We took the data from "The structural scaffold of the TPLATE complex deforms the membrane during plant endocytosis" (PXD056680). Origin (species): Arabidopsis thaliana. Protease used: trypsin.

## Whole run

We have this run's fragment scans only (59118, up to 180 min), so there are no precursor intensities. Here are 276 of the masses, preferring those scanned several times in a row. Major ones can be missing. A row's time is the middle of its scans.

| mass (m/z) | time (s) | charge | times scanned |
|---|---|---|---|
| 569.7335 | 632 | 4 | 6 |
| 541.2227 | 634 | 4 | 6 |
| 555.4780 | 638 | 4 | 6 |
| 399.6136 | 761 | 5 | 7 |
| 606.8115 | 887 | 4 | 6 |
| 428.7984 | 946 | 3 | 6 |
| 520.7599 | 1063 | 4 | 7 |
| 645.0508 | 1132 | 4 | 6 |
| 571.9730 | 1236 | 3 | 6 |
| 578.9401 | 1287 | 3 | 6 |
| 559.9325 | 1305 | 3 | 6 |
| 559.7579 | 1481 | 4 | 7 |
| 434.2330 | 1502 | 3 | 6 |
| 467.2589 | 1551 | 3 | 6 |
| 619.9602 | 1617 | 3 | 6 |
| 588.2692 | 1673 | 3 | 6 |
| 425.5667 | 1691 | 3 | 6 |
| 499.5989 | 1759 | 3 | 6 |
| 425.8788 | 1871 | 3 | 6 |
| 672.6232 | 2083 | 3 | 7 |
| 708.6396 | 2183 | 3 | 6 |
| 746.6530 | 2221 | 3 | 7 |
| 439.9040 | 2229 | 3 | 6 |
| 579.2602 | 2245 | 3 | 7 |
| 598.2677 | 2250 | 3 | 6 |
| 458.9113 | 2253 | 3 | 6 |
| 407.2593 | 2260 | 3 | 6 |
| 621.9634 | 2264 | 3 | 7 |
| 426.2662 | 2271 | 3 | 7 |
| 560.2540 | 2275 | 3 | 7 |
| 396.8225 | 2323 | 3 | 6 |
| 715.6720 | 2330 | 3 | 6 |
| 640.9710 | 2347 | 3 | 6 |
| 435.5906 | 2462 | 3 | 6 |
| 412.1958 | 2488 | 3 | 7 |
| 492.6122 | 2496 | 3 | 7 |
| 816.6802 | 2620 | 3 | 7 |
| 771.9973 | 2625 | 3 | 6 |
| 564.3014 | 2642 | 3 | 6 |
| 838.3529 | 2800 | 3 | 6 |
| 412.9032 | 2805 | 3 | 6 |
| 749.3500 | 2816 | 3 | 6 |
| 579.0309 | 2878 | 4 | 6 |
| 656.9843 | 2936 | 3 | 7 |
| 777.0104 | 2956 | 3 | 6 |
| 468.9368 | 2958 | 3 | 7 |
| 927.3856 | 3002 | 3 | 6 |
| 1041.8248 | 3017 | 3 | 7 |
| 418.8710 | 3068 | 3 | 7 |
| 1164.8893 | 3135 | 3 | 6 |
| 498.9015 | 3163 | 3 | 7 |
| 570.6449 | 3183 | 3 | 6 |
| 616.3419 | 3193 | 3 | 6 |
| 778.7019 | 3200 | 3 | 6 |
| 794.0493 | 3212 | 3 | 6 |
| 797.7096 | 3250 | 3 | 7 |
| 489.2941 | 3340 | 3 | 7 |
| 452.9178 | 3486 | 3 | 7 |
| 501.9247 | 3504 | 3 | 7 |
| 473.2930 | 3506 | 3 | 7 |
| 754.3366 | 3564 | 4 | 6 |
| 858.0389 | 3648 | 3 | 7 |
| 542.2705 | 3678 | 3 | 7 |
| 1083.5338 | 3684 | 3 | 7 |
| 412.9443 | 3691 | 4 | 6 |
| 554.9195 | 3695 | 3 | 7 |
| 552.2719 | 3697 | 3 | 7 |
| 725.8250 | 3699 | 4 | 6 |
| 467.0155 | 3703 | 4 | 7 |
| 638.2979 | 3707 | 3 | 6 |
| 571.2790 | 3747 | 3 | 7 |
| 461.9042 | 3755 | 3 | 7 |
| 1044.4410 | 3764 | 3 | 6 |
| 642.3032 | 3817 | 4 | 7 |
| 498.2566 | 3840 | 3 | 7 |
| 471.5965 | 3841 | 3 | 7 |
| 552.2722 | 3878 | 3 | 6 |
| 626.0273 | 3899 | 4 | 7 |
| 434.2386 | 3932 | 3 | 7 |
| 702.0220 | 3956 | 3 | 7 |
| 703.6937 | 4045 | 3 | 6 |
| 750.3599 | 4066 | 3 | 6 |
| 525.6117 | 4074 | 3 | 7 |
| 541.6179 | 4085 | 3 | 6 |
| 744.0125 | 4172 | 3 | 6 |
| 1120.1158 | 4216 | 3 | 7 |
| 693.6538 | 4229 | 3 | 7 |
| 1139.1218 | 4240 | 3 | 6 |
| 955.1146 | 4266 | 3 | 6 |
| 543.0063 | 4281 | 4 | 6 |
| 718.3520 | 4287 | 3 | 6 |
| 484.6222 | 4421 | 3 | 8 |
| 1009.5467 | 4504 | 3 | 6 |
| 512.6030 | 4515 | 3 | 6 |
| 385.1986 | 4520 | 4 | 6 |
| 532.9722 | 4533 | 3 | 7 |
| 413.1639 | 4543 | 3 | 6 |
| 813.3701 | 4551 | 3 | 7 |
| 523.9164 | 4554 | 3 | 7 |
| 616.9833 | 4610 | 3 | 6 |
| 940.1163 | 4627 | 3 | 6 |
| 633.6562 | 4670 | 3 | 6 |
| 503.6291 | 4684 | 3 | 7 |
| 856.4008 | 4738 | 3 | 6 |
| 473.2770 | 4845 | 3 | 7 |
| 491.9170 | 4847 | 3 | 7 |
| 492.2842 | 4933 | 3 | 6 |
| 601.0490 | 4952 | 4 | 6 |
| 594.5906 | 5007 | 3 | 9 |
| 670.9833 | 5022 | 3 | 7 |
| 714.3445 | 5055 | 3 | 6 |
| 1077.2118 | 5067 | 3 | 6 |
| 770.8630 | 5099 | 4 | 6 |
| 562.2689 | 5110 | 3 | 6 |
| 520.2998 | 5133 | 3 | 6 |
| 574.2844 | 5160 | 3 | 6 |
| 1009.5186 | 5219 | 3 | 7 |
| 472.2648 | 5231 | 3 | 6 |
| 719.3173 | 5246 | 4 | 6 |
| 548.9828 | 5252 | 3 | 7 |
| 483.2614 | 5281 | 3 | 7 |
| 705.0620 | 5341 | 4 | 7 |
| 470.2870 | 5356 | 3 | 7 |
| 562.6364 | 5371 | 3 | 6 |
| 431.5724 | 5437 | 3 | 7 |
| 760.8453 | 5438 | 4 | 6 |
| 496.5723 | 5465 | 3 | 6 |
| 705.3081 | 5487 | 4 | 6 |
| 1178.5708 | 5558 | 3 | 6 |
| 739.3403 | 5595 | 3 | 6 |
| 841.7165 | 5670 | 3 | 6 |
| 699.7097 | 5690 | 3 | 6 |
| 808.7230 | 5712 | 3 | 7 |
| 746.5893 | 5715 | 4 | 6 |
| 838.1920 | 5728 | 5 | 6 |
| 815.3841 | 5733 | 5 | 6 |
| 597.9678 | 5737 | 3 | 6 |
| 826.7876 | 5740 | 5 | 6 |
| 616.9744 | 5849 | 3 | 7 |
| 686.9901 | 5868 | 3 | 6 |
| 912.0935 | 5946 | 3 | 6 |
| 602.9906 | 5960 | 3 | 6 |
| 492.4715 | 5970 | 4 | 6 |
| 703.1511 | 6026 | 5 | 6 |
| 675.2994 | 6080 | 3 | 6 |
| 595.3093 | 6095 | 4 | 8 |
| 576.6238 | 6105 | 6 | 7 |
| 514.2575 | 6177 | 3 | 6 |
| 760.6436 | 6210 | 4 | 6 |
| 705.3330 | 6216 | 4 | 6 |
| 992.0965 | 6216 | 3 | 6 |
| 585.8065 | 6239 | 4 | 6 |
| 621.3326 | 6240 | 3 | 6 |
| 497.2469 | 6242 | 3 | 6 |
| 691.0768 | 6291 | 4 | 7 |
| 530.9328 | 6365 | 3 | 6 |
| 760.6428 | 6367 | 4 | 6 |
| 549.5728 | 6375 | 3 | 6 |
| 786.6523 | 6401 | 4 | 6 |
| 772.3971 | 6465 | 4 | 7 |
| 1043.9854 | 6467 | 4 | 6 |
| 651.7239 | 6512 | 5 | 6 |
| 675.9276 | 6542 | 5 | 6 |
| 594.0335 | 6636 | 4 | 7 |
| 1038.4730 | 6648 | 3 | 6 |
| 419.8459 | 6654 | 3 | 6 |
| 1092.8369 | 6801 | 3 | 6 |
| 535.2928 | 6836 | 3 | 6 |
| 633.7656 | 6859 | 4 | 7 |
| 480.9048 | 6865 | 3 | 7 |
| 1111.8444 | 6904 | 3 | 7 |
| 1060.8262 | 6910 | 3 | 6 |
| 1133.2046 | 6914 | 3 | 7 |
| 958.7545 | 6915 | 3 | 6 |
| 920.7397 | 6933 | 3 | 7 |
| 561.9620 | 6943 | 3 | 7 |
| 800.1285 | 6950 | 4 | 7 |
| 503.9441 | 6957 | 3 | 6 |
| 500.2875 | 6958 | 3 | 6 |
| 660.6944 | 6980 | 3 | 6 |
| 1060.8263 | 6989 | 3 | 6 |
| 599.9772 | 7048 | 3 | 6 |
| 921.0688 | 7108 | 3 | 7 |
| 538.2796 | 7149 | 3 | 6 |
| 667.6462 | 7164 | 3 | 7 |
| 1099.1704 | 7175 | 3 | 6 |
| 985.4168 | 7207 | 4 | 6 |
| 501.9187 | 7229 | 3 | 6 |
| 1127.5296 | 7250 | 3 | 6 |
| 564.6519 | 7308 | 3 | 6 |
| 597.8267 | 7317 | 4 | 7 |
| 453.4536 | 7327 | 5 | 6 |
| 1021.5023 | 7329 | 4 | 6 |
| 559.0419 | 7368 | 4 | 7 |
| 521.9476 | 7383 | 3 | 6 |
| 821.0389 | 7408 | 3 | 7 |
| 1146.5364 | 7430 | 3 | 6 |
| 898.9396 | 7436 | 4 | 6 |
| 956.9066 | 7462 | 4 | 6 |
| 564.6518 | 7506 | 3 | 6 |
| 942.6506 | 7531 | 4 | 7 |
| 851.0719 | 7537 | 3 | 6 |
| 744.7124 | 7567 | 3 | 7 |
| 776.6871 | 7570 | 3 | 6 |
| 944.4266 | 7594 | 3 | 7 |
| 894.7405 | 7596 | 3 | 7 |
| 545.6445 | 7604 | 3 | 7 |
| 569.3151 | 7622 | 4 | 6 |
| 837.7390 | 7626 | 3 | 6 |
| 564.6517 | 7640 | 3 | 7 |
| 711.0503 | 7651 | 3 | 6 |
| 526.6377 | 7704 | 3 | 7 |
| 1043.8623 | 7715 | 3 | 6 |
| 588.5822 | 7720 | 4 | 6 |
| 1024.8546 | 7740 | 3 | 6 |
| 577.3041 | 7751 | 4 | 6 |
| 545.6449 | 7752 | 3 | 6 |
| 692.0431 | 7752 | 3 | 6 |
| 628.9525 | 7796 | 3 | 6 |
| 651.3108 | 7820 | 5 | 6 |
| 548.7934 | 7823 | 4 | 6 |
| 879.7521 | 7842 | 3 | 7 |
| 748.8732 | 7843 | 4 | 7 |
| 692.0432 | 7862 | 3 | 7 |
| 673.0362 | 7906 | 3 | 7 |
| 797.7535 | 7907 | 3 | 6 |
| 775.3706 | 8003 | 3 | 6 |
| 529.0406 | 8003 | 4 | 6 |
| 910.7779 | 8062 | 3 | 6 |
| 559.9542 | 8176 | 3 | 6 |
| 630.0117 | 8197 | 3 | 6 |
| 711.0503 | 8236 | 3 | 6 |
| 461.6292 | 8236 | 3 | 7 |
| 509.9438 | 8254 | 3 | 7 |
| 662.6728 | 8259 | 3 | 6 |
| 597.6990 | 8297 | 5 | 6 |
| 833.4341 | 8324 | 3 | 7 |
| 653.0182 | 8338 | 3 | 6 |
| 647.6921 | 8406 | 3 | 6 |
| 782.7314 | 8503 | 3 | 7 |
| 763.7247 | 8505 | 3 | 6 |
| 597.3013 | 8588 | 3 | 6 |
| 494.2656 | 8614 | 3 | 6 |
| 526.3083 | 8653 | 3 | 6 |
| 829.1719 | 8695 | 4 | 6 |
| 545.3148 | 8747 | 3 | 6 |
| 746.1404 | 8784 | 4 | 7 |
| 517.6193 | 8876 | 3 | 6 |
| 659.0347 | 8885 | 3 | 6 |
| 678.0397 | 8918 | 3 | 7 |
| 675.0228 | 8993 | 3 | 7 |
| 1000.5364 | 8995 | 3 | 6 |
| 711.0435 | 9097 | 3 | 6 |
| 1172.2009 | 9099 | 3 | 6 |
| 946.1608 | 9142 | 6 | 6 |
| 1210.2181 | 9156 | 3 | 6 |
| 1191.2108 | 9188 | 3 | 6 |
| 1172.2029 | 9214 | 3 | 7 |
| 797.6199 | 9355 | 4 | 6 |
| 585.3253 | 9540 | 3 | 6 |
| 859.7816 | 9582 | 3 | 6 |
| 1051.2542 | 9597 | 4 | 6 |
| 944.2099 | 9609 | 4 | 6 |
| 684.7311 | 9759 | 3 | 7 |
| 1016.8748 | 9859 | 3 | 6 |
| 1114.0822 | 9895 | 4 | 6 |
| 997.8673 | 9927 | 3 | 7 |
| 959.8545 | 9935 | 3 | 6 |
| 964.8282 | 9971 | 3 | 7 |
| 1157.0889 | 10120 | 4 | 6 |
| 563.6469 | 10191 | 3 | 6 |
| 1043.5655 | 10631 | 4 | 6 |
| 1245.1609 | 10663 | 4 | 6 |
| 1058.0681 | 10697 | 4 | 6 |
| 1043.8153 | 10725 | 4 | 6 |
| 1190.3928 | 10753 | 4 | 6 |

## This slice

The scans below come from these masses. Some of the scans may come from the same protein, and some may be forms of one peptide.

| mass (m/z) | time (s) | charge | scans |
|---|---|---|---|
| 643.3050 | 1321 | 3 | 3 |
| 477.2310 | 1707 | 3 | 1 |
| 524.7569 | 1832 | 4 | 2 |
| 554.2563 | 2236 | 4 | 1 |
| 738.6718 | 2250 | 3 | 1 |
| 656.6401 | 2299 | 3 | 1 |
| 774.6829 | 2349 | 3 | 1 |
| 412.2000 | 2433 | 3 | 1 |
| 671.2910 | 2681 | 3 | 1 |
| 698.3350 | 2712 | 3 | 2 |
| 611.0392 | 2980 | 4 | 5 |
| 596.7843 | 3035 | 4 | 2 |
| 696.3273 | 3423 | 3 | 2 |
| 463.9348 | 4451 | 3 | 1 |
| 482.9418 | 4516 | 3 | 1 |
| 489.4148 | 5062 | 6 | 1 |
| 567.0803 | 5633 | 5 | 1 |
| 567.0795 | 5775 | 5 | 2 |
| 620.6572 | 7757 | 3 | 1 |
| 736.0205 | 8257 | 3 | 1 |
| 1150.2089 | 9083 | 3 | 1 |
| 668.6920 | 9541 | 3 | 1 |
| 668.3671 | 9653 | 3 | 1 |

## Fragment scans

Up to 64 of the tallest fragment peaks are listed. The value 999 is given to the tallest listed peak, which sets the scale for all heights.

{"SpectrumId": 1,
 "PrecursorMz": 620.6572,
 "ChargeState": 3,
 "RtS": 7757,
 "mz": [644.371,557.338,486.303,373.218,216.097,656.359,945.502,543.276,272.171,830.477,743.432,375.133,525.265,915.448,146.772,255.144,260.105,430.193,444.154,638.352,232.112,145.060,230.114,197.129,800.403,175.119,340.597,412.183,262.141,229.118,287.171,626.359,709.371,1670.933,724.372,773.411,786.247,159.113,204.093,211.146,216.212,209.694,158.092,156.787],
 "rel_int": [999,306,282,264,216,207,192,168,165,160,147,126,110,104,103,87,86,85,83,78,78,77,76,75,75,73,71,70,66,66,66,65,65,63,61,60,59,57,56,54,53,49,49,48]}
Ranked matches:
  SGAVDLIC[Carbamidomethyl]VDSVSALTPR (0.99)
Source protein: DNA repair protein recA homolog 1, chloroplastic (RECA, Q39199)
Peak annotations: 145.060 -> b2 | 158.092 -> y1-NH3 | 175.119 -> y1 | 216.097 -> b3 | 229.118 -> internal DL | 232.112 -> internal C[Carbamidomethyl]V-CO | 255.144 -> y2-NH3 | 260.105 -> internal C[Carbamidomethyl]V | 272.171 -> y2 | 373.218 -> y3 | 375.133 -> internal C[Carbamidomethyl]VD | 412.183 -> b5-H2O | 430.193 -> b5 | 486.303 -> y4 | 525.265 -> b6-H2O | 543.276 -> b6 | 557.338 -> y5 | 626.359 -> y6-H2O | 638.352 -> b7-H2O | 644.371 -> y6 | 656.359 -> b7 | 743.432 -> y7 | 830.477 -> y8 | 915.448 -> b9 | 945.502 -> y9

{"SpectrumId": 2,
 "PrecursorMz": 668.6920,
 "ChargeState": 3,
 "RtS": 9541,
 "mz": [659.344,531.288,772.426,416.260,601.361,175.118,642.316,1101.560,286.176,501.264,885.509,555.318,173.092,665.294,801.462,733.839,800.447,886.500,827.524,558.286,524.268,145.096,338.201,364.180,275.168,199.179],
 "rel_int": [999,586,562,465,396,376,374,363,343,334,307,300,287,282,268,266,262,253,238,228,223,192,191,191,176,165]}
Ranked matches:
  TALLFDELSELLQN[Deamidated]GALR (0.90)
Source protein: BTB/POZ domain-containing protein (DL3960W, F4JKX0)
Peak annotations: 145.096 -> a2 | 173.092 -> b2 | 175.118 -> y1 | 286.176 -> b3 | 416.260 -> y4 | 531.288 -> y5 | 642.316 -> y6-NH3 | 659.344 -> y6 | 772.426 -> y7 | 885.509 -> y8

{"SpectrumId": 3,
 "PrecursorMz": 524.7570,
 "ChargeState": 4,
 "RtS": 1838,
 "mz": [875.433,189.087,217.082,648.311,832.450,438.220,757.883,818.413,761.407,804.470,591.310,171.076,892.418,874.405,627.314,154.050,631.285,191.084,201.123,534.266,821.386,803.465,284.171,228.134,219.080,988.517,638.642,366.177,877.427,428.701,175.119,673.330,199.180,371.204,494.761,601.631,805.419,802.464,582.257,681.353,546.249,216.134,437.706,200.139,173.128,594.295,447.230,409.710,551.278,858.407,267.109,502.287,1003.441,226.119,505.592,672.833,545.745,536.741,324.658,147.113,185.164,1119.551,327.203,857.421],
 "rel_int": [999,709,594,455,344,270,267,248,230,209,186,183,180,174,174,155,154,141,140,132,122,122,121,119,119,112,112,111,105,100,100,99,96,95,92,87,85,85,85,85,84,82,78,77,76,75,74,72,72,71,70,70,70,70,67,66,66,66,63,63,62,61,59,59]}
Ranked matches:
  SEVEHPGPSTSIGGINYSHK (0.99)
Source protein: Uncharacterized protein (AXX17_At3g44550, A0A178V8C7)
Peak annotations: 147.113 -> y1 | 173.128 -> internal SI-CO | 189.087 -> a2 | 200.139 -> internal IN-CO | 201.123 -> internal SI | 217.082 -> b2 | 228.134 -> internal IN | 267.109 -> internal EH | 284.171 -> y2 | 324.658 -> y5^2 | 366.177 -> internal VEH | 371.204 -> y3 | 409.710 -> y7^2 | 438.220 -> y8^2 | 494.761 -> y9^2 | 505.592 -> y15^3 | 534.266 -> y4 | 545.745 -> b11-H2O^2 | 546.249 -> b11-H2O^2 isotope | 551.278 -> y16^3 | 582.257 -> b5 | 594.295 -> y17^3 | 627.314 -> y18^3 | 631.285 -> y5-NH3 | 648.311 -> y5 | 757.883 -> y15^2 | 818.413 -> y7 | 857.421 -> y8-H2O | 858.407 -> y8-NH3 | 875.433 -> y8 | 988.517 -> y9 | 1003.441 -> b10-H2O

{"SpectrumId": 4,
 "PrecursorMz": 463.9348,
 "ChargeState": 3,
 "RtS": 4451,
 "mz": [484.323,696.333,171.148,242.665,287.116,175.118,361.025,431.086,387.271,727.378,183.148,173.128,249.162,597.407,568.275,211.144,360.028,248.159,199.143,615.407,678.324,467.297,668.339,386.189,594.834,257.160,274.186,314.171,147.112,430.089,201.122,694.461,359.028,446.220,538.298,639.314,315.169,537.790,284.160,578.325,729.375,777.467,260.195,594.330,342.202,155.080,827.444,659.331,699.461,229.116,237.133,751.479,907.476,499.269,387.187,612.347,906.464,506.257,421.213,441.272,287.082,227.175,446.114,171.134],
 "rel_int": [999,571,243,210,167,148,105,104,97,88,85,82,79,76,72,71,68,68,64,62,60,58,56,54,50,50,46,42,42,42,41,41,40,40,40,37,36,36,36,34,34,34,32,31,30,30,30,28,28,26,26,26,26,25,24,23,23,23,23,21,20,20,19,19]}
Ranked matches:
  KEYFAGPLPLVR (0.99)
Source protein: Uncharacterized protein (AXX17_At3g44550, A0A178V8C7)
Peak annotations: 155.080 -> internal GP | 175.118 -> y1 | 183.148 -> internal PL-CO | 211.144 -> internal PL | 242.665 -> y4^2 | 257.160 -> y2-NH3 | 274.186 -> y2 | 387.271 -> y3 | 421.213 -> b3 | 467.297 -> y4-NH3 | 484.323 -> y4 | 568.275 -> b4 | 597.407 -> y5 | 639.314 -> b5 | 668.339 -> a6 | 678.324 -> b6-H2O | 694.461 -> y6 | 696.333 -> b6 | 751.479 -> y7 | 906.464 -> b8

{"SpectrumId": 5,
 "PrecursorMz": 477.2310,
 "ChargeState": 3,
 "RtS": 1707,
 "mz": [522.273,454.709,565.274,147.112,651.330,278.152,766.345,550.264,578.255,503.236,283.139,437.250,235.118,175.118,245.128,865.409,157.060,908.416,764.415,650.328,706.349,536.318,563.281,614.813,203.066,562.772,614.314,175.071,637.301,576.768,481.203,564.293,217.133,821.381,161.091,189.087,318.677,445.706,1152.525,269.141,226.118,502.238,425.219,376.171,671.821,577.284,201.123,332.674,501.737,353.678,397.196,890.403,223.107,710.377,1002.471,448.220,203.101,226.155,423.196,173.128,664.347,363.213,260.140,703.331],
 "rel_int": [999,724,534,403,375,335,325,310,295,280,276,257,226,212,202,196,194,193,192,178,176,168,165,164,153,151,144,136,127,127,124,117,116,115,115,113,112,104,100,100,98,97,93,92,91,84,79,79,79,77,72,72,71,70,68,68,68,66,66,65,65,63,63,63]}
Ranked matches:
  SDKPHVEDPFMK (0.99)
Source protein: Uncharacterized protein (AXX17_At3g44550, A0A178V8C7)
Peak annotations: 147.112 -> y1 | 175.071 -> a2 | 203.066 -> b2 | 217.133 -> internal PF-CO | 226.155 -> internal KP | 235.118 -> internal PH | 245.128 -> internal PF | 260.140 -> y2-H2O | 278.152 -> y2 | 283.139 -> b5^2 | 332.674 -> b6^2 | 363.213 -> internal KPH | 376.171 -> internal PFM | 397.196 -> b7^2 | 425.219 -> y3 | 445.706 -> b8-H2O^2 | 448.220 -> y11^3 | 454.709 -> b8^2 | 481.203 -> internal HVED | 501.737 -> y8^2 | 502.238 -> y8^2 isotope | 503.236 -> b9^2 | 522.273 -> y4 | 550.264 -> y9^2 | 565.274 -> b5 | 576.768 -> b10^2 | 578.255 -> internal PHVED | 614.314 -> y10^2 | 614.813 -> y10^2 isotope | 637.301 -> y5 | 664.347 -> b6 | 671.821 -> y11^2 | 766.345 -> y6 | 865.409 -> y7 | 890.403 -> b8-H2O | 908.416 -> b8 | 1002.471 -> y8 | 1152.525 -> b10

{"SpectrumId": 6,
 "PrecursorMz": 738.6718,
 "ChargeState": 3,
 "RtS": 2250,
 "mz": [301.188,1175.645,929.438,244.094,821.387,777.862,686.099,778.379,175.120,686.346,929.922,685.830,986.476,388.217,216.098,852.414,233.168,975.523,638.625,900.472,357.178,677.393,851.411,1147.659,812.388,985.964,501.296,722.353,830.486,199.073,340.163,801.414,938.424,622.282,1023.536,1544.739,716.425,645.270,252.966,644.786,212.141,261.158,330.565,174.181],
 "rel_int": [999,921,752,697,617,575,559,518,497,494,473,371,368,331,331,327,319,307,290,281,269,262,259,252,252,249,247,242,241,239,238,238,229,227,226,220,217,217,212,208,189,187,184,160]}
Ranked matches:
  NELSESPSFSDGLHSSEHVR (0.90)
Source protein: Uncharacterized protein (AXX17_At3g44550, A0A178V8C7)
Peak annotations: 175.120 -> y1 | 216.098 -> a2 | 244.094 -> b2 | 357.178 -> b3 | 685.830 -> y12^2 | 777.862 -> y14^2 | 812.388 -> y15-H2O^2 | 821.387 -> y15^2 | 851.411 -> y7 | 929.438 -> y17^2 | 985.964 -> y18^2

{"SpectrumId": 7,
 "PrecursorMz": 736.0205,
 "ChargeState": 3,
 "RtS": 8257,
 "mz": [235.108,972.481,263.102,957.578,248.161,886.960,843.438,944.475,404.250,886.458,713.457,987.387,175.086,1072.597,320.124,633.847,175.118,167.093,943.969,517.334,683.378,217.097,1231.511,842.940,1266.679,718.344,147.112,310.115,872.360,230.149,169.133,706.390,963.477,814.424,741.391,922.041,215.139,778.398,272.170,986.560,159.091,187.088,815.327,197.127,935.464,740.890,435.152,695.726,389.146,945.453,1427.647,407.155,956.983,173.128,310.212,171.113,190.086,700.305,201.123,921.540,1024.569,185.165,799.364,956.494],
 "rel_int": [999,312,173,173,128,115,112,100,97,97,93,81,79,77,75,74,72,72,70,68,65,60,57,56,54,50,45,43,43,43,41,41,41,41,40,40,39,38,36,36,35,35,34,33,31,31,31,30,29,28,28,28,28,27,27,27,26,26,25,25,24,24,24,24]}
Ranked matches:
  DFGDSGFDVH[Carbamidomethyl]DPFPVLGVTK (0.90)
Source protein: Uncharacterized protein (AXX17_At3g44550, A0A178V8C7)
Peak annotations: 147.112 -> y1 | 169.133 -> internal PV-CO | 171.113 -> internal LG | 173.128 -> internal VT-CO | 197.127 -> internal PV | 201.123 -> internal VT | 230.149 -> y2-H2O | 235.108 -> a2 | 248.161 -> y2 | 263.102 -> b2 | 310.115 -> internal H[Carbamidomethyl]D | 310.212 -> internal PVL | 320.124 -> b3 | 404.250 -> y4 | 407.155 -> a4 | 435.152 -> b4 | 517.334 -> y5 | 633.847 -> y11^2 | 683.378 -> y12^2 | 713.457 -> y7 | 740.890 -> y13^2 | 741.391 -> y13^2 isotope | 814.424 -> y14^2 | 842.940 -> y15^2 | 843.438 -> y15^2 isotope | 886.458 -> y16^2 | 886.960 -> y16^2 isotope | 943.969 -> y17^2 | 944.475 -> y17^2 isotope | 957.578 -> y9 | 963.477 -> y18-H2O^2 | 972.481 -> y18^2 | 1072.597 -> y10 | 1266.679 -> y11

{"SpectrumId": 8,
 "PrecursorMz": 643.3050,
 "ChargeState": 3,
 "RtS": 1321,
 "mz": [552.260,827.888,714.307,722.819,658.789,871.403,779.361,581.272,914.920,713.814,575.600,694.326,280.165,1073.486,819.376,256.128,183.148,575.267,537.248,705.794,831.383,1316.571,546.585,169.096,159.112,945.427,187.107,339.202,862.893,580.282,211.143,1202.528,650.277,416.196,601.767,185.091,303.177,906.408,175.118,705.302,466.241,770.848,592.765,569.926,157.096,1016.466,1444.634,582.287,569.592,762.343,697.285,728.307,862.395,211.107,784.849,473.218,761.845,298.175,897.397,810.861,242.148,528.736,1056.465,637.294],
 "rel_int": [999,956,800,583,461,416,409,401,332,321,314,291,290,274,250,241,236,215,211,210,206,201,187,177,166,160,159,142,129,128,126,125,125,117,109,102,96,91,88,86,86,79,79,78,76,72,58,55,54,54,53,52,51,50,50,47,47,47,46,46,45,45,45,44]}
Ranked matches:
  VSSPLQNEGANHNNYGAR (0.99)
Source protein: Uncharacterized protein (AXX17_At3g44550, A0A178V8C7)
Peak annotations: 157.096 -> internal SP-CO | 159.112 -> a2 | 169.096 -> b2-H2O | 175.118 -> y1 | 183.148 -> internal PL-CO | 185.091 -> internal SP | 187.107 -> b2 | 211.143 -> internal PL | 242.148 -> internal LQ | 256.128 -> b3-H2O | 280.165 -> internal SPL-H2O | 298.175 -> internal SPL | 303.177 -> y3 | 339.202 -> internal PLQ | 416.196 -> y7^2 | 466.241 -> y4 | 473.218 -> y8^2 | 528.736 -> y10-NH3^2 | 537.248 -> y10^2 | 552.260 -> y15^3 | 580.282 -> y5 | 581.272 -> y16^3 | 582.287 -> internal PLQNE | 592.765 -> y11-H2O^2 | 601.767 -> y11^2 | 650.277 -> y12-NH3^2 | 658.789 -> y12^2 | 694.326 -> y6 | 713.814 -> y13-H2O^2 | 714.307 -> y13-NH3^2 | 722.819 -> y13^2 | 770.848 -> y14-NH3^2 | 779.361 -> y14^2 | 819.376 -> y15-NH3^2 | 827.888 -> y15^2 | 831.383 -> y7 | 862.395 -> y16-H2O^2 | 862.893 -> y16-NH3^2 | 871.403 -> y16^2 | 906.408 -> y17-NH3^2 | 914.920 -> y17^2 | 945.427 -> y8 | 1016.466 -> y9 | 1056.465 -> y10-NH3 | 1073.486 -> y10 | 1202.528 -> y11 | 1316.571 -> y12 | 1444.634 -> y13

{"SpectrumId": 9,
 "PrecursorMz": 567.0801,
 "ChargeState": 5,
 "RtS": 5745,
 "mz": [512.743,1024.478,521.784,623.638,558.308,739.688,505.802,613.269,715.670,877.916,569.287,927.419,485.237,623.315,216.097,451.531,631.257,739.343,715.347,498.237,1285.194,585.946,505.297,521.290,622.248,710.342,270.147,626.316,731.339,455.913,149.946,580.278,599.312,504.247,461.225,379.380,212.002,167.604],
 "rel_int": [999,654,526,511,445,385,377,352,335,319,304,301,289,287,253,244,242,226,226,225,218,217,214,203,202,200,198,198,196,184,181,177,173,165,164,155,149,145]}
Ranked matches:
  TNSTVLANYIEDHHVLPGSGIDEH[Carbamidomethyl]R (0.30)
  TNSTVLANYIEDHHVLPGSGIDE[Carbamidomethyl]HR (0.05)
  something else (0.65)
Source protein: Uncharacterized protein (AXX17_At3g44550, A0A178V8C7), if the peptide is right
Peak annotations (best match): 216.097 -> b2 | 485.237 -> b5-H2O | 498.237 -> y3 | 504.247 -> y13^3 | 512.743 -> y9^2 | 569.287 -> y10^2 | 599.312 -> b6-NH3 | 613.269 -> y4 | 623.315 -> y16^3 | 715.670 -> y18^3 | 739.343 -> y19^3 | 877.916 -> y15^2 | 927.419 -> y8 | 1024.478 -> y9

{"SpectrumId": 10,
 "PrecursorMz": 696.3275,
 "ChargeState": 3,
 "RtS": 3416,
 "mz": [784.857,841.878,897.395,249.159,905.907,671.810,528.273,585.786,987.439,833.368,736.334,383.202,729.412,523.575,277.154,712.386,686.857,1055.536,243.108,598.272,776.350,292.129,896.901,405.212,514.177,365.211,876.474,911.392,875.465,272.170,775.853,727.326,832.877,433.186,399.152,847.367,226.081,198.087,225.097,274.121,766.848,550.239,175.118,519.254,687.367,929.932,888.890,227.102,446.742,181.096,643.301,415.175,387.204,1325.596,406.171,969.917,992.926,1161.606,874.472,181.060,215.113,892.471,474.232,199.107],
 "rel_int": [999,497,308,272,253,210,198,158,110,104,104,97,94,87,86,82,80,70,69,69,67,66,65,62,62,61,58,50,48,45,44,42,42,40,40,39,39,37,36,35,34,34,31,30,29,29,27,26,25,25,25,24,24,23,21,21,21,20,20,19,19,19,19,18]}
Ranked matches:
  LYQNPEGDDYYPFGRPR (0.99)
Source protein: Uncharacterized protein (AXX17_At3g44550, A0A178V8C7)
Peak annotations: 175.118 -> y1 | 199.107 -> internal PE-CO | 215.113 -> internal QN-CO | 227.102 -> internal PE | 243.108 -> internal QN | 249.159 -> a2 | 272.170 -> y2 | 277.154 -> b2 | 292.129 -> internal YQ | 365.211 -> y6^2 | 387.204 -> b3-H2O | 399.152 -> internal PEGD | 405.212 -> b3 | 406.171 -> internal YQN | 446.742 -> y7^2 | 514.177 -> internal PEGDD | 519.254 -> b4 | 528.273 -> y8^2 | 585.786 -> y9^2 | 643.301 -> y10^2 | 671.810 -> y11^2 | 712.386 -> y6-NH3 | 727.326 -> y12-H2O^2 | 729.412 -> y6 | 736.334 -> y12^2 | 775.853 -> y13-H2O^2 | 776.350 -> y13-NH3^2 | 784.857 -> y13^2 | 832.877 -> y14-H2O^2 | 833.368 -> y14-NH3^2 | 841.878 -> y14^2 | 892.471 -> y7 | 896.901 -> y15-H2O^2 | 897.395 -> y15-NH3^2 | 905.907 -> y15^2 | 987.439 -> y16^2 | 1055.536 -> y8 | 1325.596 -> y11-NH3

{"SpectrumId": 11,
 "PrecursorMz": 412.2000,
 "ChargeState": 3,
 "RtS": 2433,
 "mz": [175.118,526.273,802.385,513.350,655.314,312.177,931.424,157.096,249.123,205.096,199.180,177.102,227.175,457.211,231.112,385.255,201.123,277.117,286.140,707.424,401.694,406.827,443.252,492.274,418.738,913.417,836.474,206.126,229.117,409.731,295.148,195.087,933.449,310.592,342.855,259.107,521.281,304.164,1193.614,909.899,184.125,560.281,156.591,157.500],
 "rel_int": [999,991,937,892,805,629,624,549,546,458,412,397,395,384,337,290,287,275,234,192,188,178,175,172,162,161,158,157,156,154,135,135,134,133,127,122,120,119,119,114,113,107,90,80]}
Ranked matches:
  FGVEFEDVHR (0.99)
Source protein: BTB/POZ domain-containing protein (DL3960W, F4JKX0)
Peak annotations: 156.591 -> y2^2 | 157.096 -> internal GV | 175.118 -> y1 | 177.102 -> a2 | 201.123 -> internal VE-CO | 205.096 -> b2 | 206.126 -> y3^2 | 229.117 -> internal VE | 249.123 -> internal EF-CO | 259.107 -> internal EF-H2O | 277.117 -> internal EF | 286.140 -> internal GVE | 295.148 -> y2-NH3 | 304.164 -> b3 | 312.177 -> y2 | 401.694 -> y6^2 | 457.211 -> y7-H2O^2 | 526.273 -> y4 | 655.314 -> y5 | 802.385 -> y6 | 913.417 -> y7-H2O | 931.424 -> y7

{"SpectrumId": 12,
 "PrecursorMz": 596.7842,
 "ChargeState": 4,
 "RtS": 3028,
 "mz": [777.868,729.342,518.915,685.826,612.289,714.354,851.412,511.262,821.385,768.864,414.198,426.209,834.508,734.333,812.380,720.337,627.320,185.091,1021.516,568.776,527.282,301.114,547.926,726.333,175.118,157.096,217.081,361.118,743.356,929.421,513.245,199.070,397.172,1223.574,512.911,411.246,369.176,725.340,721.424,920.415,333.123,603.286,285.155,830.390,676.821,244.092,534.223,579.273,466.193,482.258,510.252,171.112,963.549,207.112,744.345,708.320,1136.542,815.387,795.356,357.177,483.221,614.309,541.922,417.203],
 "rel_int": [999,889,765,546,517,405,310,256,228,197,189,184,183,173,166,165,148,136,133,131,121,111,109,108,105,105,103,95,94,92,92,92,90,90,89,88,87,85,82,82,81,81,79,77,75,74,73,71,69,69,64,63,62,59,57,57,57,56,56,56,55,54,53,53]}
Against scan 6, this peptide measures about 170.11 Da heavier. The peaks in common include that scan's y1, y7, y12^2, y14^2, y15^2 and y17^2. Shifted by that mass: scan 6's b2 to 414.198 (b4 here), b3 to 527.282 (b5 here).
Ranked matches:
  LGNELSESPSFSDGLHSSEHVR (0.99)
Source protein: Uncharacterized protein (AXX17_At3g44550, A0A178V8C7)
Peak annotations: 157.096 -> internal SP-CO | 171.112 -> b2 | 175.118 -> y1 | 185.091 -> internal SP | 199.070 -> internal SE-H2O | 217.081 -> internal SE | 244.092 -> internal NE | 285.155 -> b3 | 301.114 -> internal GNE | 357.177 -> internal NEL | 397.172 -> b4-NH3 | 411.246 -> y3 | 414.198 -> b4 | 417.203 -> y7-H2O^2 | 426.209 -> y7^2 | 510.252 -> b5-NH3 | 511.262 -> y9^2 | 518.915 -> y14^3 | 527.282 -> b5 | 534.223 -> internal PSFSD | 547.926 -> y15^3 | 568.776 -> y10^2 | 603.286 -> y11-H2O^2 | 612.289 -> y11^2 | 614.309 -> b6 | 627.320 -> y5 | 676.821 -> y12-H2O^2 | 685.826 -> y12^2 | 714.354 -> y6 | 720.337 -> y13-H2O^2 | 725.340 -> b7-H2O | 726.333 -> b7-NH3 | 729.342 -> y13^2 | 743.356 -> b7 | 768.864 -> y14-H2O^2 | 777.868 -> y14^2 | 812.380 -> b8-H2O | 821.385 -> y15^2 | 830.390 -> b8 | 851.412 -> y7 | 920.415 -> y17-H2O^2 | 929.421 -> y17^2 | 1021.516 -> y9 | 1136.542 -> y10 | 1223.574 -> y11

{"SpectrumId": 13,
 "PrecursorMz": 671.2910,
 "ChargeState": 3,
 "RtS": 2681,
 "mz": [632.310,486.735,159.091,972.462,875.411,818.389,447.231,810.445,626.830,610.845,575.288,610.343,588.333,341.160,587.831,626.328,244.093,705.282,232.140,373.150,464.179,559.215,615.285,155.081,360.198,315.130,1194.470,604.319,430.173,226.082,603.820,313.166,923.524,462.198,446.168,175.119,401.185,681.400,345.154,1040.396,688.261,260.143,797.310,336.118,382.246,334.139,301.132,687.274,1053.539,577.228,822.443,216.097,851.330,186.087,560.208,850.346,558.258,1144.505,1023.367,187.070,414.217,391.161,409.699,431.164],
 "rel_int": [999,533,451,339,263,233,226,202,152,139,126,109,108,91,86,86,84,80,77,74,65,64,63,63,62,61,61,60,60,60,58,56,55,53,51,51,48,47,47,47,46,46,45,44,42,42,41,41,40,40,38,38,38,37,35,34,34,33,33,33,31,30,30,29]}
Ranked matches:
  ENFGEQYGDPGWGQSQGR (0.99)
Source protein: Uncharacterized protein (AXX17_At3g44550, A0A178V8C7)
Peak annotations: 155.081 -> internal PG | 159.091 -> Imm-W | 175.119 -> y1 | 186.087 -> internal GQ | 187.070 -> internal GE | 216.097 -> a2 | 226.082 -> b2-H2O | 232.140 -> y2 | 244.093 -> b2 | 301.132 -> internal GWG | 315.130 -> internal GEQ | 334.139 -> internal FGE | 336.118 -> internal YGD | 341.160 -> internal PGW | 360.198 -> y3 | 373.150 -> b3-H2O | 391.161 -> b3 | 401.185 -> y7-NH3^2 | 409.699 -> y7^2 | 430.173 -> b4-H2O | 447.231 -> y4 | 462.198 -> internal FGEQ | 464.179 -> internal QYGD | 486.735 -> y9^2 | 558.258 -> y5-NH3 | 559.215 -> b5-H2O | 575.288 -> y5 | 577.228 -> b5 | 615.285 -> y6-NH3 | 632.310 -> y6 | 687.274 -> b6-H2O | 688.261 -> b6-NH3 | 705.282 -> b6 | 818.389 -> y7 | 875.411 -> y8 | 972.462 -> y9 | 1023.367 -> b9-NH3 | 1040.396 -> b9 | 1144.505 -> y11 | 1194.470 -> b11

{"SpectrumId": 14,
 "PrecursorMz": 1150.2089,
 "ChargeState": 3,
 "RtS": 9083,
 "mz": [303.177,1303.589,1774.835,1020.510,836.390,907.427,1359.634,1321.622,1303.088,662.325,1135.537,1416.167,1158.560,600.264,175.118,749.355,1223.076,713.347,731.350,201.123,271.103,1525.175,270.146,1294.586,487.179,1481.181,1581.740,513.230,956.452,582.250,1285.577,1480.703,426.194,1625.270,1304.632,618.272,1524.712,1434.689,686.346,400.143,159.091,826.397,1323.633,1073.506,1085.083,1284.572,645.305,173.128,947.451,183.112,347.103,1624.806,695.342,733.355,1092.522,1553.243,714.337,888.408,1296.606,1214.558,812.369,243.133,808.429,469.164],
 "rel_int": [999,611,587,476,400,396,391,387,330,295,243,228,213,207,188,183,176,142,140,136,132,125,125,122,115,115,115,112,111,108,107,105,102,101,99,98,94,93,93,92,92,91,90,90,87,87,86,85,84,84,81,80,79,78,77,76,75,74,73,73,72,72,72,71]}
Ranked matches:
  LSSGGSELLC[Carbamidomethyl]EGLFSHPNEIWDLASSPFDQR (0.99)
Source protein: WD repeat-containing protein DWA2 (DWA2, Q6NPN9)
Peak annotations: 159.091 -> Imm-W | 173.128 -> a2 | 175.118 -> y1 | 183.112 -> b2-H2O | 201.123 -> b2 | 243.133 -> internal EL | 270.146 -> b3-H2O | 303.177 -> y2 | 347.103 -> internal C[Carbamidomethyl]EG | 600.264 -> b7-H2O | 618.272 -> b7 | 645.305 -> y5-NH3 | 662.325 -> y5 | 713.347 -> b8-H2O | 731.350 -> b8 | 749.355 -> y6 | 836.390 -> y7 | 907.427 -> y8 | 947.451 -> y16-H2O^2 | 956.452 -> y16^2 | 1020.510 -> y9 | 1073.506 -> y18^2 | 1135.537 -> y10 | 1158.560 -> y20^2 | 1214.558 -> y21-NH3^2 | 1223.076 -> y21^2 | 1294.586 -> y22-NH3^2 | 1303.088 -> y22^2 | 1303.589 -> y22^2 isotope | 1321.622 -> y11 | 1359.634 -> y23^2 | 1416.167 -> y24^2 | 1434.689 -> y12 | 1480.703 -> y25^2 | 1774.835 -> y15

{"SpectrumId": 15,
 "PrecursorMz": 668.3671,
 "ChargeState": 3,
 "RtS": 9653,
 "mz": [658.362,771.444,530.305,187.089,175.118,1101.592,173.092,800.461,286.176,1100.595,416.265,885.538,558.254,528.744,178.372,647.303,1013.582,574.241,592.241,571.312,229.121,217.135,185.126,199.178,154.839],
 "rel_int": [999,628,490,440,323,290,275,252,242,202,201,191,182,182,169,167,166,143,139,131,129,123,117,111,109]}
Compared with scan 2, the neutral mass is about 0.97 Da lighter. Shared peaks include that scan's b2, b3, y1 and y4. Moved by the same mass: that scan's y5 to 530.305, y6 to 658.362, y7 to 771.444.
Ranked matches:
  TALLFDELSELLQNGALR (0.99)
Source protein: BTB/POZ domain-containing protein (DL3960W, F4JKX0)
Peak annotations: 173.092 -> b2 | 175.118 -> y1 | 185.126 -> internal AL | 286.176 -> b3 | 416.265 -> y4 | 530.305 -> y5 | 658.362 -> y6 | 771.444 -> y7 | 1013.582 -> y9 | 1100.595 -> y10

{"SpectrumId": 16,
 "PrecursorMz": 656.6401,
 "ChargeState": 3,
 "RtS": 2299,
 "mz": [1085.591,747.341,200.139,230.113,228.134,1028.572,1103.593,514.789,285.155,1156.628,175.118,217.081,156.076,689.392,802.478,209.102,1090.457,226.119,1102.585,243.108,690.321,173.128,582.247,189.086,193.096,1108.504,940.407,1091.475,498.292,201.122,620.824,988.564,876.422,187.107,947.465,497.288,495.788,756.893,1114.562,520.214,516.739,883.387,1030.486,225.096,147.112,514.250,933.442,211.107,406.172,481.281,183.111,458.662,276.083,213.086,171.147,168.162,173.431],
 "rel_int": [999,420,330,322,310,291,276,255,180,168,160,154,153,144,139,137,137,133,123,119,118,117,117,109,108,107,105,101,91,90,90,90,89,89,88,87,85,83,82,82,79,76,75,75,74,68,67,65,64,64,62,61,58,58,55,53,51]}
Relative to scan 3, the neutral mass is about 128.10 Da lighter. The peaks in common include that scan's b2 and b5. Moved by the same mass: scan 3's y2 to 156.076 (y1 here), y3 to 243.108 (y2 here), y4 to 406.172 (y3 here), y5 to 520.214 (y4 here), y7 to 690.321 (y6 here).
Ranked matches:
  SEVEHPGPSTSIGGINYSH (0.99)
Source protein: Uncharacterized protein (AXX17_At3g44550, A0A178V8C7)
Peak annotations: 156.076 -> y1 | 189.086 -> a2 | 217.081 -> b2 | 225.096 -> y2-H2O | 228.134 -> internal IGG | 243.108 -> y2 | 285.155 -> internal GIN | 406.172 -> y3 | 520.214 -> y4 | 582.247 -> b5 | 690.321 -> y6 | 747.341 -> y7 | 876.422 -> y17^2 | 947.465 -> y9 | 1030.486 -> y10-H2O

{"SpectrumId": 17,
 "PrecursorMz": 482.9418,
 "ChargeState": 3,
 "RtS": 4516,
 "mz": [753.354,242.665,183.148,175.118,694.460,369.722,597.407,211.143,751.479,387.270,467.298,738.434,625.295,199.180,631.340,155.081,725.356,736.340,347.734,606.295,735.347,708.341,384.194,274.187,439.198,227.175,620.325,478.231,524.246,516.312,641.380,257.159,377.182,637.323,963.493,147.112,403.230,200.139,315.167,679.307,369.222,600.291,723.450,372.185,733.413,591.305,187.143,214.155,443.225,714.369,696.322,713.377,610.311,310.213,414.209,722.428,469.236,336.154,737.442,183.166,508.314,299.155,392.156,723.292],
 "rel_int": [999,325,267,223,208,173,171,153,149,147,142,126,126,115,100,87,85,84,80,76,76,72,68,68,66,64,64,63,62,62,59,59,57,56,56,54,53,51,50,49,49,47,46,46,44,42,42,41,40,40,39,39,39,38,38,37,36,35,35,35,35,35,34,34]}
Against scan 4, the neutral mass is about 57.02 Da heavier. Shared peaks include scan 4's y1, y2, y3, y4^2, y5, y6 and y7. Shifted by that mass: scan 4's b3 to 478.231, b4 to 625.295, b6 to 753.354, b8 to 963.493.
Ranked matches:
  [Carbamidomethyl]-KEYFAGPLPLVR (0.60)
  KE[Carbamidomethyl]YFAGPLPLVR (0.10)
  something else (0.30)
Source protein: Uncharacterized protein (AXX17_At3g44550, A0A178V8C7), if the peptide is right
Peak annotations (best match): 155.081 -> internal GP | 175.118 -> y1 | 183.148 -> internal PL-CO | 211.143 -> internal PL | 242.665 -> y4^2 | 257.159 -> y2-NH3 | 274.187 -> y2 | 310.213 -> internal PLV | 315.167 -> b2 | 347.734 -> y6^2 | 377.182 -> b6^2 | 387.270 -> y3 | 439.198 -> internal YFAG | 467.298 -> y4-NH3 | 478.231 -> b3 | 597.407 -> y5 | 625.295 -> b4 | 679.307 -> b5-NH3 | 694.460 -> y6 | 725.356 -> a6 | 735.347 -> b6-H2O | 751.479 -> y7 | 753.354 -> b6 | 963.493 -> b8

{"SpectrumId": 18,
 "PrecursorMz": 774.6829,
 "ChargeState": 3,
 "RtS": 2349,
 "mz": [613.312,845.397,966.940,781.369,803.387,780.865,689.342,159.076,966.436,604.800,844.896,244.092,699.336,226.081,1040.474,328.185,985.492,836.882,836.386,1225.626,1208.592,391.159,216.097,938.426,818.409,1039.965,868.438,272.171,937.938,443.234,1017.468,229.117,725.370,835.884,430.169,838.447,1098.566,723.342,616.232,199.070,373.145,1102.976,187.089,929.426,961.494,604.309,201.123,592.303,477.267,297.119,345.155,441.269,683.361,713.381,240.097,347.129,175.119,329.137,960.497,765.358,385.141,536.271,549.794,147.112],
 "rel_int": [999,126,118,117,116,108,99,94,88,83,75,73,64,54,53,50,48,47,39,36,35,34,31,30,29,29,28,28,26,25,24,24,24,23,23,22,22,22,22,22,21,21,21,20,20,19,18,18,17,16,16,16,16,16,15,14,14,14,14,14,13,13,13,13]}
Against scan 13, the neutral mass is about 310.18 Da heavier. Shared peaks include that scan's b2, b3 and y1.
Ranked matches:
  ENFGE[Carbamidomethyl]QYGDPGWGQSQGRPR (0.75)
  something else (0.25)
Source protein: Uncharacterized protein (AXX17_At3g44550, A0A178V8C7), if the peptide is right
Peak annotations: 175.119 -> y1 | 216.097 -> a2 | 226.081 -> b2-H2O | 244.092 -> b2 | 272.171 -> y2 | 373.145 -> b3-H2O | 391.159 -> b3 | 430.169 -> b4-H2O | 443.234 -> y8^2 | 536.271 -> y9^2 | 604.309 -> y11-H2O^2 | 604.800 -> y11-NH3^2 | 613.312 -> y11^2 | 616.232 -> b5-H2O | 683.361 -> y6-NH3 | 699.336 -> y13^2 | 780.865 -> y14^2 | 781.369 -> y14^2 isotope | 835.884 -> y15-H2O^2 | 836.386 -> y15-NH3^2 | 836.882 -> y15-NH3^2 isotope | 844.896 -> y15^2 | 845.397 -> y15^2 isotope | 868.438 -> y8-NH3 | 966.436 -> y17^2 | 966.940 -> y17^2 isotope | 1039.965 -> y18^2 | 1040.474 -> y18^2 isotope | 1208.592 -> y11-NH3 | 1225.626 -> y11

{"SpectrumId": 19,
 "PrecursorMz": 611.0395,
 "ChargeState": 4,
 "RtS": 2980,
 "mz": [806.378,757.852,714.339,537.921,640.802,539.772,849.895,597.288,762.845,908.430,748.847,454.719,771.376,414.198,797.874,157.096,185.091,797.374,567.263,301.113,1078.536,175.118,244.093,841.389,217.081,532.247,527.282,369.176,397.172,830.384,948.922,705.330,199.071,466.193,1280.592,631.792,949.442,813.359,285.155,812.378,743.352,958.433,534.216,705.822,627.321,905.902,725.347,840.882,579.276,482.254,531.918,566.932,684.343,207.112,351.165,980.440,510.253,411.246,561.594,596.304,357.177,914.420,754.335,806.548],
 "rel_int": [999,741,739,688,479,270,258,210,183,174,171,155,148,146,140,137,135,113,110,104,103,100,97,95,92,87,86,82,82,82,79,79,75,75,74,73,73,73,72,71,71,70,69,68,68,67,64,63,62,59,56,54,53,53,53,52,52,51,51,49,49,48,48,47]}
Against scan 12, the neutral mass is about 57.02 Da heavier. Recurring here: scan 12's b3, b4, b5, b7, b8, y1 and y3. Shifted by that mass, divided by the ion's charge: scan 12's y5 to 684.343, y6 to 771.376, y7 to 908.430, y7^2 to 454.719, y9 to 1078.536.
Ranked matches:
  LGNELSESPSFSDGLHSSE[Carbamidomethyl]HVR (0.50)
  LGNELSESPSFSDGLHSSEH[Carbamidomethyl]VR (0.15)
  LGNELSESPSFSDGLH[Carbamidomethyl]SSEHVR (0.05)
  something else (0.30)
Source protein: Uncharacterized protein (AXX17_At3g44550, A0A178V8C7), if the peptide is right
Peak annotations (best match): 157.096 -> internal SP-CO | 175.118 -> y1 | 185.091 -> internal SP | 199.071 -> internal SE-H2O | 217.081 -> internal SE | 244.093 -> internal NE | 285.155 -> b3 | 301.113 -> internal GNE | 357.177 -> internal NEL | 397.172 -> b4-NH3 | 411.246 -> y3 | 414.198 -> b4 | 454.719 -> y7^2 | 510.253 -> b5-NH3 | 527.282 -> b5 | 534.216 -> internal PSFSD | 537.921 -> y14^3 | 539.772 -> y9^2 | 566.932 -> y15^3 | 567.263 -> y15^3 isotope | 596.304 -> b6-H2O | 597.288 -> y10^2 | 631.792 -> y11-H2O^2 | 640.802 -> y11^2 | 684.343 -> y5 | 705.330 -> y12-H2O^2 | 705.822 -> y12-NH3^2 | 714.339 -> y12^2 | 725.347 -> b7-H2O | 743.352 -> b7 | 748.847 -> y13-H2O^2 | 757.852 -> y13^2 | 771.376 -> y6 | 797.374 -> y14-H2O^2 | 797.874 -> y14-H2O^2 isotope | 806.378 -> y14^2 | 812.378 -> b8-H2O | 813.359 -> b8-NH3 | 830.384 -> b8 | 840.882 -> y15-H2O^2 | 841.389 -> y15-H2O^2 isotope | 849.895 -> y15^2 | 905.902 -> y16-NH3^2 | 908.430 -> y7 | 914.420 -> y16^2 | 948.922 -> y17-H2O^2 | 1078.536 -> y9 | 1280.592 -> y11

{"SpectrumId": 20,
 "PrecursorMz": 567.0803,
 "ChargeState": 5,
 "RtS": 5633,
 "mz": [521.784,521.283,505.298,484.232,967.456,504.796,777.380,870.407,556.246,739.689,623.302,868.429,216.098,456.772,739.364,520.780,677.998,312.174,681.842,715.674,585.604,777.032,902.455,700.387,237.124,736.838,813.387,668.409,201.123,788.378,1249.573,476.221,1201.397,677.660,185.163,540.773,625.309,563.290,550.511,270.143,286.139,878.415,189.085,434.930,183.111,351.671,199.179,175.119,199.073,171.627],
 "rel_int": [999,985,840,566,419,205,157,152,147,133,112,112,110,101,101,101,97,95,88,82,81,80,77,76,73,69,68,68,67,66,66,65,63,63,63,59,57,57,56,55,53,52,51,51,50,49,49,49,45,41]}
Ranked matches:
  TNSTVLANYIEDHH[Carbamidomethyl]VLPGSGIDEHR (0.30)
  TNSTVLANYIEDH[Carbamidomethyl]HVLPGSGIDEHR (0.30)
  TNSTVLANYIE[Carbamidomethyl]DHHVLPGSGIDEHR (0.05)
  something else (0.35)
Source protein: Uncharacterized protein (AXX17_At3g44550, A0A178V8C7), if the peptide is right
Peak annotations (best match): 175.119 -> y1 | 199.073 -> b2-NH3 | 216.098 -> b2 | 286.139 -> internal GID | 312.174 -> y2 | 484.232 -> y9^2 | 540.773 -> y10^2 | 556.246 -> y4 | 585.604 -> y15^3 | 623.302 -> y16^3 | 677.660 -> y17^3 | 677.998 -> y17^3 isotope | 715.674 -> y18^3 | 813.387 -> y7 | 870.407 -> y8 | 967.456 -> y9

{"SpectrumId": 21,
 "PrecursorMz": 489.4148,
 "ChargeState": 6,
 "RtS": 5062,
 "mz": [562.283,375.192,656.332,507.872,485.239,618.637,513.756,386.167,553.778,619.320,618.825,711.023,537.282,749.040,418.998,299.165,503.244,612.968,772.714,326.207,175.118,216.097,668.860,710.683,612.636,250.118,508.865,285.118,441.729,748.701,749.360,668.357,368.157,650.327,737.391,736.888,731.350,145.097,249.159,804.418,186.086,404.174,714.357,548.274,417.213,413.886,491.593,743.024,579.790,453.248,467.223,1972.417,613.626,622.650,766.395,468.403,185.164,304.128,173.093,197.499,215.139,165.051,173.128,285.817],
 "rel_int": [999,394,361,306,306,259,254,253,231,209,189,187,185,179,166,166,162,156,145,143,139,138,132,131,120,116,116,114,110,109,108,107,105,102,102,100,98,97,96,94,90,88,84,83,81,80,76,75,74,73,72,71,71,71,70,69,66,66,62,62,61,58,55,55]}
Ranked matches:
  TNSTVLANYIEDHHVLPGSGIDEHRR selected as M+1 (0.95)
Source protein: Uncharacterized protein (AXX17_At3g44550, A0A178V8C7)
Peak annotations: 175.118 -> y1 | 186.086 -> internal AN | 216.097 -> b2 | 285.118 -> b3-H2O | 299.165 -> y4^2 | 375.192 -> y10^3 | 386.167 -> b4-H2O | 404.174 -> b4 | 441.729 -> y7^2 | 491.593 -> y13^3 | 503.244 -> b5 | 513.756 -> y9^2 | 537.282 -> y14^3 | 562.283 -> y10^2 | 618.637 -> y16^3 | 618.825 -> y11^2 | 656.332 -> y17^3 | 668.357 -> y12^2 | 668.860 -> y12^2 isotope | 710.683 -> y18^3 | 711.023 -> y18^3 isotope | 736.888 -> y13^2 | 737.391 -> y13^2 isotope | 748.701 -> y19^3 | 749.040 -> y19^3 isotope

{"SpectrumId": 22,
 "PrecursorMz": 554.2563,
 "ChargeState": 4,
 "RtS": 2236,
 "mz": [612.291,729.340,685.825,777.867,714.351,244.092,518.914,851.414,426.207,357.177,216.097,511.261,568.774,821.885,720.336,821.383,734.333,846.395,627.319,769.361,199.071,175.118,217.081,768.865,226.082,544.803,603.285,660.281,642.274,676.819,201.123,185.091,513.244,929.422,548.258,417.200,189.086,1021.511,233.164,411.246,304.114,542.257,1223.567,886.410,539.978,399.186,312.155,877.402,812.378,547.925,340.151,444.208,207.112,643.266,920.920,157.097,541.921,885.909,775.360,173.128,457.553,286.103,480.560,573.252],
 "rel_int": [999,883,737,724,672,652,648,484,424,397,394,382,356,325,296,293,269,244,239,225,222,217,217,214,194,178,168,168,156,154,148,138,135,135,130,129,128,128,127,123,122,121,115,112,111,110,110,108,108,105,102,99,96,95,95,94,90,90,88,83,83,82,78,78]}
Same neutral mass as scan 6, in a different charge state and at about the same time. Recurring here: that scan's b2, b3, y1, y7, y12^2, y14^2, y15^2 and y17^2.
Ranked matches:
  NELSESPSFSDGLHSSEHVR (0.99)
Source protein: Uncharacterized protein (AXX17_At3g44550, A0A178V8C7)
Peak annotations: 157.097 -> internal SP-CO | 173.128 -> internal LS-CO | 175.118 -> y1 | 185.091 -> internal SP | 189.086 -> internal SE-CO | 199.071 -> internal SE-H2O | 201.123 -> internal LS | 216.097 -> a2 | 217.081 -> internal SE | 226.082 -> b2-H2O | 244.092 -> b2 | 286.103 -> internal SES-H2O | 304.114 -> internal SES | 340.151 -> b3-NH3 | 357.177 -> b3 | 411.246 -> y3 | 417.200 -> y7-H2O^2 | 426.207 -> y7^2 | 444.208 -> b4 | 457.553 -> y12^3 | 511.261 -> y9^2 | 518.914 -> y14^3 | 547.925 -> y15^3 | 548.258 -> y15^3 isotope | 568.774 -> y10^2 | 573.252 -> b5 | 603.285 -> y11-H2O^2 | 612.291 -> y11^2 | 627.319 -> y5 | 642.274 -> b6-H2O | 660.281 -> b6 | 676.819 -> y12-H2O^2 | 685.825 -> y12^2 | 714.351 -> y6 | 720.336 -> y13-H2O^2 | 729.340 -> y13^2 | 768.865 -> y14-H2O^2 | 769.361 -> y14-NH3^2 | 777.867 -> y14^2 | 812.378 -> y15-H2O^2 | 821.383 -> y15^2 | 821.885 -> y15^2 isotope | 851.414 -> y7 | 885.909 -> y16^2 | 886.410 -> y16^2 isotope | 929.422 -> y17^2 | 1021.511 -> y9 | 1223.567 -> y11

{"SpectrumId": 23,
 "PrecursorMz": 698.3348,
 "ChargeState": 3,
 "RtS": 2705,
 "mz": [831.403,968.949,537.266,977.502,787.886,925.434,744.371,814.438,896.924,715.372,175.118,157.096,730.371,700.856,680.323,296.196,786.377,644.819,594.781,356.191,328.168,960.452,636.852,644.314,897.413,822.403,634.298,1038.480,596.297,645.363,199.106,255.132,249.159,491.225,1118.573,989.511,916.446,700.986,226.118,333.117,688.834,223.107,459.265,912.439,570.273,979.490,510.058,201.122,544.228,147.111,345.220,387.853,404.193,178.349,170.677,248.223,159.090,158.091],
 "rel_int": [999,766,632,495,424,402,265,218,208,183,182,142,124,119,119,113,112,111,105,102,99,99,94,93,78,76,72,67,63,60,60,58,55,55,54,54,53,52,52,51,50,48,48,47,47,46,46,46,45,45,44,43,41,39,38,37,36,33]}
Ranked matches:
  GVSGMSSSLVDMRPQNQSGR (0.99)
Source protein: Uncharacterized protein (AXX17_At3g44550, A0A178V8C7)
Peak annotations: 157.096 -> b2 | 158.091 -> y1-NH3 | 175.118 -> y1 | 201.122 -> internal SL | 226.118 -> b3-H2O | 537.266 -> y9^2 | 594.781 -> y10^2 | 644.314 -> y11^2 | 644.819 -> y11^2 isotope | 700.856 -> y12^2 | 744.371 -> y13^2 | 786.377 -> y7 | 787.886 -> y14^2 | 822.403 -> y15-H2O^2 | 831.403 -> y15^2 | 896.924 -> y16^2 | 925.434 -> y17^2 | 968.949 -> y18^2

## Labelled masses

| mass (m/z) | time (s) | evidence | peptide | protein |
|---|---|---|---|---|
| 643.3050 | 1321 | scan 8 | VSSPLQNEGANHNNYGAR | Uncharacterized protein (A0A178V8C7) |
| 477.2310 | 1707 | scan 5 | SDKPHVEDPFMK | Uncharacterized protein (A0A178V8C7) |
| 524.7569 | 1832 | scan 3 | SEVEHPGPSTSIGGINYSHK | Uncharacterized protein (A0A178V8C7) |
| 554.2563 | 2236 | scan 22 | NELSESPSFSDGLHSSEHVR | Uncharacterized protein (A0A178V8C7) |
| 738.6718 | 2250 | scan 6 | NELSESPSFSDGLHSSEHVR | Uncharacterized protein (A0A178V8C7) |
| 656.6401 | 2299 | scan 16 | SEVEHPGPSTSIGGINYSH | Uncharacterized protein (A0A178V8C7) |
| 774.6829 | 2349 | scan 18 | ENFGE[Carbamidomethyl]QYGDPGWGQSQGRPR (uncertain) | Uncharacterized protein (A0A178V8C7), if the peptide is right |
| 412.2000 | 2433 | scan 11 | FGVEFEDVHR | BTB/POZ domain-containing protein (F4JKX0) |
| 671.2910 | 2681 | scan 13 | ENFGEQYGDPGWGQSQGR | Uncharacterized protein (A0A178V8C7) |
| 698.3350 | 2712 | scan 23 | GVSGMSSSLVDMRPQNQSGR | Uncharacterized protein (A0A178V8C7) |
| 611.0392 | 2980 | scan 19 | LGNELSESPSFSDGLHSSE[Carbamidomethyl]HVR (uncertain) | Uncharacterized protein (A0A178V8C7), if the peptide is right |
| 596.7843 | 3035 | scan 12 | LGNELSESPSFSDGLHSSEHVR | Uncharacterized protein (A0A178V8C7) |
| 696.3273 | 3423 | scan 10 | LYQNPEGDDYYPFGRPR | Uncharacterized protein (A0A178V8C7) |
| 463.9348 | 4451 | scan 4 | KEYFAGPLPLVR | Uncharacterized protein (A0A178V8C7) |
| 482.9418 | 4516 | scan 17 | [Carbamidomethyl]-KEYFAGPLPLVR (uncertain) | Uncharacterized protein (A0A178V8C7), if the peptide is right |
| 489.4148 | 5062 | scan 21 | TNSTVLANYIEDHHVLPGSGIDEHRR selected as M+1 | Uncharacterized protein (A0A178V8C7) |
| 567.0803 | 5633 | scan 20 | TNSTVLANYIEDHH[Carbamidomethyl]VLPGSGIDEHR (only a guess) | Uncharacterized protein (A0A178V8C7), if the peptide is right |
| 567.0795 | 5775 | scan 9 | TNSTVLANYIEDHHVLPGSGIDEH[Carbamidomethyl]R (only a guess) | Uncharacterized protein (A0A178V8C7), if the peptide is right |
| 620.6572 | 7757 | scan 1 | SGAVDLIC[Carbamidomethyl]VDSVSALTPR | RECA |
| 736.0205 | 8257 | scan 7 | DFGDSGFDVH[Carbamidomethyl]DPFPVLGVTK | Uncharacterized protein (A0A178V8C7) |
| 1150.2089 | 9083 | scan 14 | LSSGGSELLC[Carbamidomethyl]EGLFSHPNEIWDLASSPFDQR | DWA2 |
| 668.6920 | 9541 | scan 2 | TALLFDELSELLQN[Deamidated]GALR | BTB/POZ domain-containing protein (F4JKX0) |
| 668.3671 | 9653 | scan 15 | TALLFDELSELLQNGALR | BTB/POZ domain-containing protein (F4JKX0) |

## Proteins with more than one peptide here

- Scans 2, 11 and 15: 2 peptides of BTB/POZ domain-containing protein (DL3960W, F4JKX0). These scans cover residues 699-708 and 811-828 of its 836 residues.
- Scans 3, 4, 5, 6, 7, 8, 10, 12, 13, 16, 21, 22 and 23: 12 peptides of Uncharacterized protein (AXX17_At3g44550, A0A178V8C7). These scans cover residues 221-240, 243-264, 266-277, 365-382, 457-488, 777-794, 807-823, 846-865 and 868-893 of its 2221 residues. Scans 9, 17, 18, 19 and 20 may belong here too.